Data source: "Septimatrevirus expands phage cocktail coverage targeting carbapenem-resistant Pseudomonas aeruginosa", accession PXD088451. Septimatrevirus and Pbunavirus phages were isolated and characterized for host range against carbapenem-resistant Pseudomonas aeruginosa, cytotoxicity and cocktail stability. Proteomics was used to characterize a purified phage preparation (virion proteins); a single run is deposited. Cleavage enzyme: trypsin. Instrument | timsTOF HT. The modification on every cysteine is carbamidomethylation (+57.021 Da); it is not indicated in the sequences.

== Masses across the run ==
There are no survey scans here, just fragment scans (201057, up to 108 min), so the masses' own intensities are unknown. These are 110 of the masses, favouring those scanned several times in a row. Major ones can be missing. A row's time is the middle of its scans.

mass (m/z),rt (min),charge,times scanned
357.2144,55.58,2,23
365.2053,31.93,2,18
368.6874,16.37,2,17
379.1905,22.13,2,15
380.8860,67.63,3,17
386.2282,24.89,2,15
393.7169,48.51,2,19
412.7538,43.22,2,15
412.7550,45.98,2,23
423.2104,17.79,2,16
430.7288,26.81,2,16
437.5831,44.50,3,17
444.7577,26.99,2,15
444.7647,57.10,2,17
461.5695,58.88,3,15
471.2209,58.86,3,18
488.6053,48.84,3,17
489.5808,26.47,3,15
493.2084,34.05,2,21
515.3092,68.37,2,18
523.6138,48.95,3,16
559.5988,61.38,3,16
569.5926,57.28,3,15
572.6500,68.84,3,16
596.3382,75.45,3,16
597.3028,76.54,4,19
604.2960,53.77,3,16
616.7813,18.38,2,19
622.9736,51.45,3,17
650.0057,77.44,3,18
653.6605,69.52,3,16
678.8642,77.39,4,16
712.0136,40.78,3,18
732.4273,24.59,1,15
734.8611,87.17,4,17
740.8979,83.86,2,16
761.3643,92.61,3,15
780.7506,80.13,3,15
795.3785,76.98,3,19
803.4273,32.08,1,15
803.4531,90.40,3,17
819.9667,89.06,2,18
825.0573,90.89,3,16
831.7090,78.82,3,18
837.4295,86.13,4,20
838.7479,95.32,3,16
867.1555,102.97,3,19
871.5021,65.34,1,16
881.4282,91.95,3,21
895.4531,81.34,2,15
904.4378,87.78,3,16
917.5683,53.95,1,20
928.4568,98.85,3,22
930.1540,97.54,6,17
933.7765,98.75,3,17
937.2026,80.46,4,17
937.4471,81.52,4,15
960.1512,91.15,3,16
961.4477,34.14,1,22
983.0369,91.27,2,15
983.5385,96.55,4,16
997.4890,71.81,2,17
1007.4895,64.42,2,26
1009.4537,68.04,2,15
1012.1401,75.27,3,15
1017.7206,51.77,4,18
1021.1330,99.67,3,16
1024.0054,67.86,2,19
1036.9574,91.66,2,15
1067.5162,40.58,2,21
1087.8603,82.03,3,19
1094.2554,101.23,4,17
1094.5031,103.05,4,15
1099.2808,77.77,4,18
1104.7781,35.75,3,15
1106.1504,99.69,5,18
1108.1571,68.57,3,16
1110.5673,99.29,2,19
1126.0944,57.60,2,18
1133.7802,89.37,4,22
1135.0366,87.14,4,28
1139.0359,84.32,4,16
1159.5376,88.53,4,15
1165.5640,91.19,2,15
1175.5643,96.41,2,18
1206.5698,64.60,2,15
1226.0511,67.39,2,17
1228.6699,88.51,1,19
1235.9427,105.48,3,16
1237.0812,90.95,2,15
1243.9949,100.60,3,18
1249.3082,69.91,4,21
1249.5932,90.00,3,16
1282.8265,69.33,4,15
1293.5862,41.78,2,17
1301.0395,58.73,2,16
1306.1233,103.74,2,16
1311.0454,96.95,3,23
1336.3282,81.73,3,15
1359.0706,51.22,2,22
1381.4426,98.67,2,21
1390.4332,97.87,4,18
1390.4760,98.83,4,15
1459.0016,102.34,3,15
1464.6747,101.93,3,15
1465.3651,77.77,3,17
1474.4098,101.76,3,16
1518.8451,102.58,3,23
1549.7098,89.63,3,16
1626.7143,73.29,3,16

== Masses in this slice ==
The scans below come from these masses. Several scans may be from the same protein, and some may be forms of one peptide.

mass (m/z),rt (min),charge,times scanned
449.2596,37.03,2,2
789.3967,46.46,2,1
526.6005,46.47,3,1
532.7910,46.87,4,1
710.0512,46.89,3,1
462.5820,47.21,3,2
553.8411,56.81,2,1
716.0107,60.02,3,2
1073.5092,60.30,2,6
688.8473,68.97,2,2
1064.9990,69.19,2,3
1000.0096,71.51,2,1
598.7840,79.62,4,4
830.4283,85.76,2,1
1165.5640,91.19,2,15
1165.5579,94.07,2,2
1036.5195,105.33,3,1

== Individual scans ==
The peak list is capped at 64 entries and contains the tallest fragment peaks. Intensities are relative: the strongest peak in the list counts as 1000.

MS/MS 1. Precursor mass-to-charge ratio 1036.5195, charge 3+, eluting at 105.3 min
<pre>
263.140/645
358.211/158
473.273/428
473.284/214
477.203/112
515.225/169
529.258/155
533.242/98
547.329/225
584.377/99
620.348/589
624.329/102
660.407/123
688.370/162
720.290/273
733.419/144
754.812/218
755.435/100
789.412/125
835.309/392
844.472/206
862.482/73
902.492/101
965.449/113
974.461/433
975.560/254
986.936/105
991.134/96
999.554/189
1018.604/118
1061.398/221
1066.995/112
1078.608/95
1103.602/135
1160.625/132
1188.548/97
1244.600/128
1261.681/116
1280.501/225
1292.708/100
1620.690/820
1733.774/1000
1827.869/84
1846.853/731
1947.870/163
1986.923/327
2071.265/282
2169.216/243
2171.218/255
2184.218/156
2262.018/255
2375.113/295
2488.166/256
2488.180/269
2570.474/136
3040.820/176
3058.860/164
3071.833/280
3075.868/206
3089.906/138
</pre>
Top candidate: YTDPDQDPEAFGGNILITGGAELLFPLPF
How sure: 99%
Runners-up: none found
Identified fragments: 263.140 [y2 +PF]; 473.273 [y4 +PL]; 620.348 [y5 +F]; 733.419 [y6 +L]; 975.560 [y8 +EL]; 1103.602 [y10 +GA]; 1160.625 [y11 +G]; 1261.681 [y12 +T]; 477.203 [b4]; 720.290 [b6 +DQ]; 835.309 [b7 +D]; 1061.398 [b9 +PE]; 1620.690 [b15]; 1733.774 [b16 +L]; 1846.853 [b17 +I]; 1947.870 [b18 +T]; 2262.018 [b22]; 2375.113 [b23 +L]; 2488.180 [b24 +L]; 358.211 [y3-18]; 1986.923 [b19-18]

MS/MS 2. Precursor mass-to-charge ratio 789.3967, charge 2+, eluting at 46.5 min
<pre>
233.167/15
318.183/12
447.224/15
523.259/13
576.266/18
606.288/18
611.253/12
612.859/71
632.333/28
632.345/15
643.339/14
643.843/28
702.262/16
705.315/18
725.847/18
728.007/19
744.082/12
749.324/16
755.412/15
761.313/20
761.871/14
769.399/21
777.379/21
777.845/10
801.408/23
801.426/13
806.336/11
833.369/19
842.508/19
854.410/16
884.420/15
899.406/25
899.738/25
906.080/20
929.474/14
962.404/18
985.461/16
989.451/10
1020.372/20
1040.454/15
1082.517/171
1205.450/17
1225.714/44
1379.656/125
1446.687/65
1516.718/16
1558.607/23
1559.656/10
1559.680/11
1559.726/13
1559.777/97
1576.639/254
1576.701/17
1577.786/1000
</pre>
Top candidate: EYLDKQPDSDVLR
How sure: 90%
Runners-up: none found
Identified fragments: 801.408 [y7]; 929.474 [y8 +Q]; 643.339 [y11(2+) +LDK]; 777.379 [b6]; 989.451 [b8 +PD]; 1577.786 [prec]

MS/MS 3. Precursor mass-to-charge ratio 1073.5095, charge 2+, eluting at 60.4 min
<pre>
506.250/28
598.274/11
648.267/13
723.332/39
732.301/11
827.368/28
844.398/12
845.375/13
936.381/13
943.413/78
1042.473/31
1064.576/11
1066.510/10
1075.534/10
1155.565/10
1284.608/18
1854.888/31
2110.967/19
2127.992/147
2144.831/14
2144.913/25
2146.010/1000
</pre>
Top candidate: QYNQNTIEIVGYTDSTGSR
How sure: 90%
Runners-up: none found
Identified fragments: 723.332 [y7]; 943.413 [y9 +GY]; 1042.473 [y10 +V]; 1155.565 [y11 +I]; 1284.608 [y12 +E]; 1854.888 [y17]; 648.267 [b5]; 732.301 [b6-17]; 844.398 [b7-18]; 845.375 [b7-17]; 2146.010 [prec]

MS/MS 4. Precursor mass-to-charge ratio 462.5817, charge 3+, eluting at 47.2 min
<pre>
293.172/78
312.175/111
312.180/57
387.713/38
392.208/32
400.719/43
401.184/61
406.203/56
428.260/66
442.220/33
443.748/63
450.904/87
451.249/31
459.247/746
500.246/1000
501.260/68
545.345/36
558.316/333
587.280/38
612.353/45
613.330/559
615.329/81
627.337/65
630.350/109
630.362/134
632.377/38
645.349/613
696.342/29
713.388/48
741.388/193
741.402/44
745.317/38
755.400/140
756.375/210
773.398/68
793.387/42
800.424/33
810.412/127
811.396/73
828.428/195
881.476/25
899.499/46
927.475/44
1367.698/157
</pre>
Top candidate: VREDIQSVFHR
How sure: 99%
Runners-up: none found
Identified fragments: 312.180 [y2 +HR]; 459.247 [y3 +F]; 558.316 [y4 +V]; 645.349 [y5 +S]; 773.398 [y6 +Q]; 443.748 [y7(2+) +I]; 501.260 [y8(2+) +D]; 500.246 [b4]; 613.330 [b5 +I]; 741.388 [b6 +Q]; 828.428 [b7 +S]; 927.475 [b8 +V]; 442.220 [y3-17]; 627.337 [y5-18]; 755.400 [y6-18]; 756.375 [y6-17]; 810.412 [b7-18]; 811.396 [b7-17]; 406.203 [b7-17(2+)]; 800.424 [a7]; 899.499 [a8]

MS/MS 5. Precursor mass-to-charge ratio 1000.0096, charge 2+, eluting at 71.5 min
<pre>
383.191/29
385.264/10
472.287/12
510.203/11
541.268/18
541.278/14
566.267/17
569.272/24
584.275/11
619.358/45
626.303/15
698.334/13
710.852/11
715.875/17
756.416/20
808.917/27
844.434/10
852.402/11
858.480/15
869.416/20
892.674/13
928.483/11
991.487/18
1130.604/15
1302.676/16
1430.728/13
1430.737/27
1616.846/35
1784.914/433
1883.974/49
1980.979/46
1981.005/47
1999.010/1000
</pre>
Top candidate: DVPAWGATATTATHFSPLR
How sure: 99%
Runners-up: none found
Identified fragments: 472.287 [y4]; 619.358 [y5 +F]; 756.416 [y6 +H]; 1130.604 [y10]; 1302.676 [y12 +TA]; 1430.737 [y14 +GA]; 715.875 [y14(2+)]; 808.917 [y15(2+) +W]; 844.434 [y16(2+) +A]; 1784.914 [y17 +P]; 1883.974 [y18 +V]; 383.191 [b4]; 569.272 [b5 +W]; 626.303 [b6 +G]; 869.416 [b9 +ATA]; 541.278 [a5]; 991.487 [prec-17(2+)]; 1999.010 [prec]

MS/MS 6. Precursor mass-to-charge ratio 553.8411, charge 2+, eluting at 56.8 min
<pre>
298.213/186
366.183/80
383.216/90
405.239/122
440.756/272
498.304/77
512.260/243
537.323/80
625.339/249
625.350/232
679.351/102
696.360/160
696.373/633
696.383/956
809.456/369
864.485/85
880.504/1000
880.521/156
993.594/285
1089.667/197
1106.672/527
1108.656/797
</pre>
Top candidate: LLALALEHAR
How sure: 99%
Runners-up: none found
Identified fragments: 383.216 [y3 +HAR]; 512.260 [y4 +E]; 625.339 [y5 +L]; 696.383 [y6 +A]; 809.456 [y7 +L]; 405.239 [y7(2+)]; 880.504 [y8 +A]; 440.756 [y8(2+)]; 993.594 [y9 +L]; 298.213 [b3 +LLA]; 679.351 [y6-17]; 1106.672 [prec]

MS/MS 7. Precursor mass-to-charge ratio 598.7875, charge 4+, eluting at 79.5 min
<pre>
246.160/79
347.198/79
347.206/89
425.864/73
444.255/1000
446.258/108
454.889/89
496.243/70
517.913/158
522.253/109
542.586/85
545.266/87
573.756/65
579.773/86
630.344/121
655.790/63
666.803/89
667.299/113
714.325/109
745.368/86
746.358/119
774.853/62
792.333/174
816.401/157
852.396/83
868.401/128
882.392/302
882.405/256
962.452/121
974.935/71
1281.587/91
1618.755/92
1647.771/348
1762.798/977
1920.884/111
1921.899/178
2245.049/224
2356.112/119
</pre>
Top candidate: FGTFHSDEKPWPFADWPTAR
How sure: 99%
Runners-up: none found
Identified fragments: 246.160 [y2 +AR]; 347.206 [y3 +T]; 444.255 [y4 +P]; 630.344 [y5 +W]; 745.368 [y6 +D]; 816.401 [y7 +A]; 2245.049 [y19]; 792.333 [b7]; 573.756 [b10(2+) +EKP]; 666.803 [b11(2+) +W]; 1647.771 [b14 +PFA]; 1762.798 [b15 +D]; 974.935 [b16(2+) +W]; 522.253 [y9-17(2+)]; 1921.899 [y16-18]; 714.325 [int. PWPFAD]; 667.299 [b11(2+)+i]

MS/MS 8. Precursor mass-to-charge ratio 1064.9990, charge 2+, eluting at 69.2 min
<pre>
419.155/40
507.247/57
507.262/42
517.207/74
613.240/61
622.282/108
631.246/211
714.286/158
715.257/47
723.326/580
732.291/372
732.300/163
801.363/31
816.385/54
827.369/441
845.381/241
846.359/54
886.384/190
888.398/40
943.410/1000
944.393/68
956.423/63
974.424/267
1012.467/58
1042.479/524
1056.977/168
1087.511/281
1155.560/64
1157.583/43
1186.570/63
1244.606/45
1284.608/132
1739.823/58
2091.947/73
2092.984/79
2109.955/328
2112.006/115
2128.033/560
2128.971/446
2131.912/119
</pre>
Compared with scan 3, the neutral mass is about 17.02 Da lighter. Recurring here: scan 3's y7, y9, y10, y11 and y12. Shifted by that mass: scan 3's b5 to 631.246.
Top candidate: (-17.03)-QYNQNTIEIVGYTDSTGSR
How sure: 99%
Runners-up: none found
Identified fragments: 507.247 [y5]; 622.282 [y6 +D]; 723.326 [y7 +T]; 886.384 [y8 +Y]; 943.410 [y9 +G]; 1042.479 [y10 +V]; 1155.560 [y11 +I]; 1284.608 [y12 +E]; 517.207 [b4]; 631.246 [b5 +N]; 732.291 [b6 +T]; 845.381 [b7 +I]; 974.424 [b8 +E]; 1087.511 [b9 +I]; 1186.570 [b10 +V]; 613.240 [b5-18]; 714.286 [b6-18]; 715.257 [b6-17]; 827.369 [b7-18]; 956.423 [b8-18]; 2128.971 [prec]

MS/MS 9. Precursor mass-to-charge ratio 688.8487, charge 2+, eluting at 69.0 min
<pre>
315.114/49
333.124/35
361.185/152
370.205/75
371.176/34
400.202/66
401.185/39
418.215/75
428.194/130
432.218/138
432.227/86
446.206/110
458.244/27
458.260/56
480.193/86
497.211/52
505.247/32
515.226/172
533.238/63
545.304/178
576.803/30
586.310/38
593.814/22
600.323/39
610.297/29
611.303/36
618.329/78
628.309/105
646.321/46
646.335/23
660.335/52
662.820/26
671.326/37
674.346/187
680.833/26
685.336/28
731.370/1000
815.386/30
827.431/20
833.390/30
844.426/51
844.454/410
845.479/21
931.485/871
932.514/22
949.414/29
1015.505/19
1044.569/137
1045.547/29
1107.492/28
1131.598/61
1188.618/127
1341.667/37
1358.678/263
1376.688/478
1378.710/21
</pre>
Top candidate: GMGSLSLGELAGER
How sure: 99%
Runners-up: none found
Identified fragments: 361.185 [y3 +GER]; 432.218 [y4 +A]; 545.304 [y5 +L]; 674.346 [y6 +E]; 731.370 [y7 +G]; 844.454 [y8 +L]; 931.485 [y9 +S]; 1044.569 [y10 +L]; 1131.598 [y11 +S]; 1188.618 [y12 +G]; 660.335 [y13(2+) +M]; 333.124 [b4]; 446.206 [b5 +L]; 533.238 [b6 +S]; 646.321 [b7 +L]; 827.431 [y8-17]; 315.114 [b4-18]; 428.194 [b5-18]; 515.226 [b6-18]; 628.309 [b7-18]; 685.336 [b8-18]; 418.215 [a5]; 505.247 [a6]; 618.329 [a7]; 1376.688 [prec]

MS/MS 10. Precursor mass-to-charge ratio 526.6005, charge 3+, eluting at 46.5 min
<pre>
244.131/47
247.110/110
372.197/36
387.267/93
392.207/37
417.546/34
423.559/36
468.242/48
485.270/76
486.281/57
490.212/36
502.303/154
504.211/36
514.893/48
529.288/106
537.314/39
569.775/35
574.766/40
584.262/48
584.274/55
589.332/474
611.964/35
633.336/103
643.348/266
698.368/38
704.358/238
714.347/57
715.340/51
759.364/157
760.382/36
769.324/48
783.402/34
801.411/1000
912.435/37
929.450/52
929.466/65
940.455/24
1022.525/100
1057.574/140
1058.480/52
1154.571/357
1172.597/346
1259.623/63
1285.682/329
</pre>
The same neutral mass as scan 2, at another charge and at about the same time. Shared peaks include that scan's y7, y8 and y11(2+).
Top candidate: EYLDKQPDSDVLR
How sure: 99%
Runners-up: none found
Identified fragments: 387.267 [y3 +VLR]; 502.303 [y4 +D]; 589.332 [y5 +S]; 704.358 [y6 +D]; 801.411 [y7 +P]; 929.466 [y8 +Q]; 1057.574 [y9 +K]; 529.288 [y9(2+)]; 1172.597 [y10 +D]; 1285.682 [y11 +L]; 643.348 [y11(2+)]; 485.270 [y4-17]; 783.402 [y7-18]; 392.207 [y7-18(2+)]; 912.435 [y8-17]; 1154.571 [y10-18]; 759.364 [b6-18]; 1058.480 [b9-18]; 244.131 [int. DK]

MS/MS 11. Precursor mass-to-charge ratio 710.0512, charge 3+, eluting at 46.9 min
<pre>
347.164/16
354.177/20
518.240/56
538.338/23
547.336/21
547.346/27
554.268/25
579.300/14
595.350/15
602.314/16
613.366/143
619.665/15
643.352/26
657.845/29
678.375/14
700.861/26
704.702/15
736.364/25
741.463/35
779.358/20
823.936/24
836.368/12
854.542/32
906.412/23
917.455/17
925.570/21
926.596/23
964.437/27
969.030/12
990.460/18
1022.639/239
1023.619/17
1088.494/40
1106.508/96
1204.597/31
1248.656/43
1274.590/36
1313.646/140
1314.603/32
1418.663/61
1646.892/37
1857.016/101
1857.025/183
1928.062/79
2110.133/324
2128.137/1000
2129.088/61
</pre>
Top candidate: EAAPLHCQGAAPALKPGQALK
How sure: 99%
Runners-up: none found
Identified fragments: 613.366 [y6]; 741.463 [y7 +K]; 854.542 [y8 +L]; 925.570 [y9 +A]; 1022.639 [y10 +P]; 547.336 [y11(2+) +A]; 1646.892 [y16]; 823.936 [y16(2+)]; 1857.016 [y18 +PL]; 1928.062 [y19 +A]; 779.358 [b7]; 964.437 [b9 +QG]; 518.240 [b10(2+) +A]; 1106.508 [b11 +A]; 1274.590 [b13 +PA]; 1088.494 [b11-18]; 2128.137 [prec]; 354.177 [int. PGQA]

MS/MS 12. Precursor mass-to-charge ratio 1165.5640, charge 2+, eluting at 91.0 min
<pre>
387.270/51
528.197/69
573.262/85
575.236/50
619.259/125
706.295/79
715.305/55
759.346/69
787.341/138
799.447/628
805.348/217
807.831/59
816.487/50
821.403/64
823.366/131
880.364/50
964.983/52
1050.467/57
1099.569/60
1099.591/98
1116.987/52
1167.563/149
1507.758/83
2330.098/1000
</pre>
Top candidate: DTWSFSVGTSYQATPEWVLR
How sure: 60%
Runners-up: none of these [40%]
Identified fragments: 387.270 [y3 +VLR]; 799.447 [y6 +PEW]; 1099.591 [y9 +QAT]; 1507.758 [y13]; 823.366 [b7]; 805.348 [b7-18]; 2330.098 [prec]

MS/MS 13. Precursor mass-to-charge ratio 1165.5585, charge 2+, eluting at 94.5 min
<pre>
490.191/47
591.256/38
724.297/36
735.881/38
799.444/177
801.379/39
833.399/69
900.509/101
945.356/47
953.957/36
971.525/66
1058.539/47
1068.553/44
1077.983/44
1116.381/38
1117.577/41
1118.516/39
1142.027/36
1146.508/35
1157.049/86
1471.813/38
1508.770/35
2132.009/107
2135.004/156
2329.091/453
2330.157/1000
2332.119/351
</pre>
Top candidate: DTWSFSVGTSYQATPEWVLR
How sure: 90%
Runners-up: none found
Identified fragments: 799.444 [y6]; 900.509 [y7 +T]; 971.525 [y8 +A]; 490.191 [b4]; 724.297 [b6 +FS]; 1157.049 [prec-17(2+)]

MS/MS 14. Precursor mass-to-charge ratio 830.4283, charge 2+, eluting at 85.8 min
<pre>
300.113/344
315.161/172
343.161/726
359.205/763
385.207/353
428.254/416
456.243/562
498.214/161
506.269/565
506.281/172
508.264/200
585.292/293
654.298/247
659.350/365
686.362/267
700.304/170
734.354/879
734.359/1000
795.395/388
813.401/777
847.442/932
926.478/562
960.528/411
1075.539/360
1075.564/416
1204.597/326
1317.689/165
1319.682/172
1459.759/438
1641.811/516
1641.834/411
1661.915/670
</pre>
Top candidate: AEAALEDLLNNFPSR
How sure: 99%
Runners-up: none found
Identified fragments: 359.205 [y3 +PSR]; 506.269 [y4 +F]; 734.359 [y6 +NN]; 847.442 [y7 +L]; 960.528 [y8 +L]; 1075.564 [y9 +D]; 1204.597 [y10 +E]; 1317.689 [y11 +L]; 659.350 [y11(2+)]; 1459.759 [y13 +AA]; 343.161 [b4]; 456.243 [b5 +L]; 585.292 [b6 +E]; 700.304 [b7 +D]; 813.401 [b8 +L]; 926.478 [b9 +L]; 686.362 [y12-17(2+)]; 795.395 [b8-18]; 428.254 [a5]; 385.207 [int. EAAL]

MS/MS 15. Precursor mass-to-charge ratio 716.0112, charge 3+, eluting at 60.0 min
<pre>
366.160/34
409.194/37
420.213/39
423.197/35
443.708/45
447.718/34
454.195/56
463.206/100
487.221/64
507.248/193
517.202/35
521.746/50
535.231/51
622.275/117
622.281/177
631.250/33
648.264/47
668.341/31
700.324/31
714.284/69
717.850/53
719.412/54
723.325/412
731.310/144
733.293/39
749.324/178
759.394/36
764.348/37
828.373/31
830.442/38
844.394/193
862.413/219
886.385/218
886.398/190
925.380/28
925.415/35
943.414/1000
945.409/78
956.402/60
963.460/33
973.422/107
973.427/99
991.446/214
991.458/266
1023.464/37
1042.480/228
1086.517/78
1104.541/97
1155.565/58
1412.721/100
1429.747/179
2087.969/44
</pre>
The same neutral mass as scan 3, in a different charge state and at about the same time. The peaks in common include that scan's b5, y7, y9, y10 and y11.
Top candidate: QYNQNTIEIVGYTDSTGSR
How sure: 99%
Runners-up: none found
Identified fragments: 420.213 [y4]; 507.248 [y5 +S]; 622.281 [y6 +D]; 723.325 [y7 +T]; 886.385 [y8 +Y]; 943.414 [y9 +G]; 1042.480 [y10 +V]; 521.746 [y10(2+)]; 1155.565 [y11 +I]; 648.264 [b5]; 749.324 [b6 +T]; 862.413 [b7 +I]; 991.446 [b8 +E]; 1104.541 [b9 +I]; 925.415 [y9-18]; 463.206 [y9-18(2+)]; 517.202 [b4-17]; 631.250 [b5-17]; 731.310 [b6-18]; 844.394 [b7-18]; 973.427 [b8-18]; 1086.517 [b9-18]; 963.460 [a8]

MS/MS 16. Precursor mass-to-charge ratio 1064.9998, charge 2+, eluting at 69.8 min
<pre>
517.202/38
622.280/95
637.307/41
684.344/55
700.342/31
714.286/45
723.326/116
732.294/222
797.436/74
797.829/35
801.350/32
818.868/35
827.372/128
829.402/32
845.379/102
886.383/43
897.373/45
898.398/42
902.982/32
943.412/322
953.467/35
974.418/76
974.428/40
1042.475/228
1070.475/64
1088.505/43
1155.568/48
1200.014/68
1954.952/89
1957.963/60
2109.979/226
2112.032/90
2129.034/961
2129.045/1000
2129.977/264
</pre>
The same precursor as scan 8. Recurring here: that scan's b7, b8, y6, y7, y8, y9, y10 and y11.
Top candidate: (-17.03)-QYNQNTIEIVGYTDSTGSR
How sure: 99%
Runners-up: none found
Identified fragments: 622.280 [y6]; 723.326 [y7 +T]; 886.383 [y8 +Y]; 943.412 [y9 +G]; 1042.475 [y10 +V]; 1155.568 [y11 +I]; 517.202 [b4]; 732.294 [b6 +NT]; 845.379 [b7 +I]; 974.418 [b8 +E]; 714.286 [b6-18]; 827.372 [b7-18]; 1070.475 [b9-17]

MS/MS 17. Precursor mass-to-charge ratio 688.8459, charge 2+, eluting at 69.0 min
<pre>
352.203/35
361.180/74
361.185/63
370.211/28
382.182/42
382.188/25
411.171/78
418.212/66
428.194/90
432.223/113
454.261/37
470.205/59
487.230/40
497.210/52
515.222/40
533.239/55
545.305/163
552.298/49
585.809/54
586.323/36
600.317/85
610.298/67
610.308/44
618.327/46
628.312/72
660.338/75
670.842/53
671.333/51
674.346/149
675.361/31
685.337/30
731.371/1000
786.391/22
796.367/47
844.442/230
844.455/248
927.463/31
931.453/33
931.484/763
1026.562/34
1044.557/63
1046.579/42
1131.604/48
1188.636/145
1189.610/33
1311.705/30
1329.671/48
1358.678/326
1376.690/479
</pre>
Same precursor as scan 9 and at about the same time. Shared peaks include that scan's y6, y7, y8, y9, y10, y11, y12 and y13(2+).
Top candidate: GMGSLSLGELAGER
How sure: 99%
Runners-up: none found
Identified fragments: 361.185 [y3 +GER]; 432.223 [y4 +A]; 545.305 [y5 +L]; 674.346 [y6 +E]; 731.371 [y7 +G]; 844.455 [y8 +L]; 931.484 [y9 +S]; 1044.557 [y10 +L]; 1131.604 [y11 +S]; 1188.636 [y12 +G]; 660.338 [y13(2+) +M]; 533.239 [b6]; 1026.562 [y10-18]; 585.809 [y12-18(2+)]; 428.194 [b5-18]; 515.222 [b6-18]; 628.312 [b7-18]; 685.337 [b8-18]; 927.463 [b10-18]; 1376.690 [prec]

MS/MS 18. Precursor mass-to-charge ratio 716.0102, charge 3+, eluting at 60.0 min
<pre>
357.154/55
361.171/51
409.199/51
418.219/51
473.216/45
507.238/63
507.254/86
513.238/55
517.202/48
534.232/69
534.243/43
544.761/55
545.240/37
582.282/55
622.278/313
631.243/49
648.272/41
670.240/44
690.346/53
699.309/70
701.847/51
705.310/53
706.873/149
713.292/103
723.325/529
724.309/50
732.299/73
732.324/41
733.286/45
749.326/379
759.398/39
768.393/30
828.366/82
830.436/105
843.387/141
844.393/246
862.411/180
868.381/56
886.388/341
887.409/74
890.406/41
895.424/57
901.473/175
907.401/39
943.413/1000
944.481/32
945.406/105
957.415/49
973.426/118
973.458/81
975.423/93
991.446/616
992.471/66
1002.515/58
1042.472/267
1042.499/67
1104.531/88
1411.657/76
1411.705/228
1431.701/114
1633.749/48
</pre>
The same precursor as scan 15 and at about the same time. Recurring here: scan 15's b8, b9, y5, y6, y7, y8, y9 and y10.
Top candidate: QYNQNTIEIVGYTDSTGSR
How sure: 99%
Runners-up: none found
Identified fragments: 507.254 [y5]; 622.278 [y6 +D]; 723.325 [y7 +T]; 886.388 [y8 +Y]; 943.413 [y9 +G]; 1042.472 [y10 +V]; 534.232 [b4]; 648.272 [b5 +N]; 749.326 [b6 +T]; 862.411 [b7 +I]; 991.446 [b8 +E]; 1104.531 [b9 +I]; 705.310 [y7-18]; 868.381 [y8-18]; 513.238 [y10-17(2+)]; 690.346 [y13-18(2+)]; 517.202 [b4-17]; 631.243 [b5-17]; 732.299 [b6-17]; 844.393 [b7-18]; 973.426 [b8-18]; 357.154 [int. NQN]

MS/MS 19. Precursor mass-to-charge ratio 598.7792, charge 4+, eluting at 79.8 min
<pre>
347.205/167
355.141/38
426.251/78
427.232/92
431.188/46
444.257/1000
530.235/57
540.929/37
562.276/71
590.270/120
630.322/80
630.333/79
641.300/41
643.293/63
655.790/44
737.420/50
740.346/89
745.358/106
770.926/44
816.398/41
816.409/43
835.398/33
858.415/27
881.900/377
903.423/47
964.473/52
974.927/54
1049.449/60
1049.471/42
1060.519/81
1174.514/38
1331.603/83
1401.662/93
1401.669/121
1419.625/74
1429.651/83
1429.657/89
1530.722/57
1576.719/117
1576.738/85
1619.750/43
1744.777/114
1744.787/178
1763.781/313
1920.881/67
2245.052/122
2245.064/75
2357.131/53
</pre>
Same precursor as scan 7 and at about the same time. Shared peaks include scan 7's b16(2+), y3, y4, y5, y6, y7 and y19.
Top candidate: FGTFHSDEKPWPFADWPTAR
How sure: 90%
Runners-up: none found
Identified fragments: 347.205 [y3 +TAR]; 444.257 [y4 +P]; 630.333 [y5 +W]; 745.358 [y6 +D]; 816.398 [y7 +A]; 1060.519 [y9 +PF]; 858.415 [y14(2+)]; 2245.052 [y19]; 590.270 [b5]; 1049.471 [b9]; 1429.651 [b12 +PWP]; 1576.719 [b13 +F]; 881.900 [b15(2+) +AD]; 974.927 [b16(2+) +W]; 426.251 [y4-18]; 427.232 [y4-17]; 1744.777 [b15-18]; 562.276 [a5]; 1401.662 [a12]

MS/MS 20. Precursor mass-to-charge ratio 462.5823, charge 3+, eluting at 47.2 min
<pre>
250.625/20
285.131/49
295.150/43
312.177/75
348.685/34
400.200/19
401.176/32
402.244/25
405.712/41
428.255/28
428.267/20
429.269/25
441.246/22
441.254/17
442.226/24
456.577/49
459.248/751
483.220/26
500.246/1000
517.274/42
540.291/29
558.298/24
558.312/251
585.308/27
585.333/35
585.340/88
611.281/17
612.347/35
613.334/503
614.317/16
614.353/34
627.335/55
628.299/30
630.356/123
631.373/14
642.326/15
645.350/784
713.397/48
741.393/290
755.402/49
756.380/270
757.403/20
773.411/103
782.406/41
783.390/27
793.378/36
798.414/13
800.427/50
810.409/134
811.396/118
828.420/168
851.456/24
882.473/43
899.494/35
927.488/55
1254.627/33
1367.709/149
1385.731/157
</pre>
The same precursor as scan 4 and at about the same time. Shared peaks include that scan's b6, b7, b8, y2, y3, y4, y5 and y6.
Top candidate: VREDIQSVFHR
How sure: 99%
Runners-up: none found
Identified fragments: 312.177 [y2 +HR]; 459.248 [y3 +F]; 558.312 [y4 +V]; 645.350 [y5 +S]; 773.411 [y6 +Q]; 500.246 [b4]; 250.625 [b4(2+)]; 613.334 [b5 +I]; 741.393 [b6 +Q]; 828.420 [b7 +S]; 927.488 [b8 +V]; 295.150 [y2-17]; 442.226 [y3-17]; 627.335 [y5-18]; 755.402 [y6-18]; 756.380 [y6-17]; 483.220 [b4-17]; 810.409 [b7-18]; 811.396 [b7-17]; 405.712 [b7-18(2+)]; 585.333 [a5]; 713.397 [a6]; 800.427 [a7]; 899.494 [a8]; 456.577 [prec-18(3+)]; 1385.731 [prec]; 401.176 [int. RED]

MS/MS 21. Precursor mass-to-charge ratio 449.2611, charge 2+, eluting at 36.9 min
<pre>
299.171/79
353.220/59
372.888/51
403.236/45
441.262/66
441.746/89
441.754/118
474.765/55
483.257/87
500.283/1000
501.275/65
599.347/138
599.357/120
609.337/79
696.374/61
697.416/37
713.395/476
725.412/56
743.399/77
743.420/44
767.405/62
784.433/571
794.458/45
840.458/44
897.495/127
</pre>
Top candidate: IANVPVER
How sure: 99%
Runners-up: none found
Identified fragments: 500.283 [y4]; 599.347 [y5 +V]; 713.395 [y6 +N]; 784.433 [y7 +A]; 299.171 [b3 +IAN]; 483.257 [y4-17]; 696.374 [y6-17]; 767.405 [y7-17]

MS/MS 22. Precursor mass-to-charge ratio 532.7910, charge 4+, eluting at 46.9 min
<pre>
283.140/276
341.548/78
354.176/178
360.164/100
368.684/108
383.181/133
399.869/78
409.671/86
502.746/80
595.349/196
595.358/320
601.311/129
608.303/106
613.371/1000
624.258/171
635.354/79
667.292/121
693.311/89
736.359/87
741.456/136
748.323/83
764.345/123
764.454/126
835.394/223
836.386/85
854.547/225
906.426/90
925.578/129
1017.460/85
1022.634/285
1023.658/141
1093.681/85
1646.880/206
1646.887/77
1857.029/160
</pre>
The same neutral mass as scan 11, at another charge and at about the same time. Recurring here: that scan's y6, y7, y8, y9, y10, y16 and y18.
Top candidate: EAAPLHCQGAAPALKPGQALK
How sure: 90%
Runners-up: none found
Identified fragments: 613.371 [y6]; 741.456 [y7 +K]; 854.547 [y8 +L]; 925.578 [y9 +A]; 1022.634 [y10 +P]; 341.548 [y10(3+)]; 1093.681 [y11 +A]; 1646.880 [y16]; 1857.029 [y18 +PL]; 601.311 [b6-18]; 1017.460 [b10-18]; 283.140 [int. PGQ]; 354.176 [int. PGQA]; 693.311 [int. PLHCQG]

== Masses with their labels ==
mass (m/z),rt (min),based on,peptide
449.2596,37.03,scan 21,IANVPVER
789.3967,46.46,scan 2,EYLDKQPDSDVLR
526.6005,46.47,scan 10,EYLDKQPDSDVLR
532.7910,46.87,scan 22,EAAPLHCQGAAPALKPGQALK
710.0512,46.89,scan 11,EAAPLHCQGAAPALKPGQALK
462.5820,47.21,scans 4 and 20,VREDIQSVFHR
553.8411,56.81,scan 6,LLALALEHAR
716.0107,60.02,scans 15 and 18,QYNQNTIEIVGYTDSTGSR
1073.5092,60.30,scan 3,QYNQNTIEIVGYTDSTGSR
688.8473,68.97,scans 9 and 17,GMGSLSLGELAGER
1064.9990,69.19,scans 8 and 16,(-17.03)-QYNQNTIEIVGYTDSTGSR
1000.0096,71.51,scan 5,DVPAWGATATTATHFSPLR
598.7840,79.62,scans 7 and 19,FGTFHSDEKPWPFADWPTAR
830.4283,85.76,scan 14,AEAALEDLLNNFPSR
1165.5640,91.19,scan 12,DTWSFSVGTSYQATPEWVLR (uncertain)
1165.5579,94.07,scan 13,DTWSFSVGTSYQATPEWVLR
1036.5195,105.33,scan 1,YTDPDQDPEAFGGNILITGGAELLFPLPF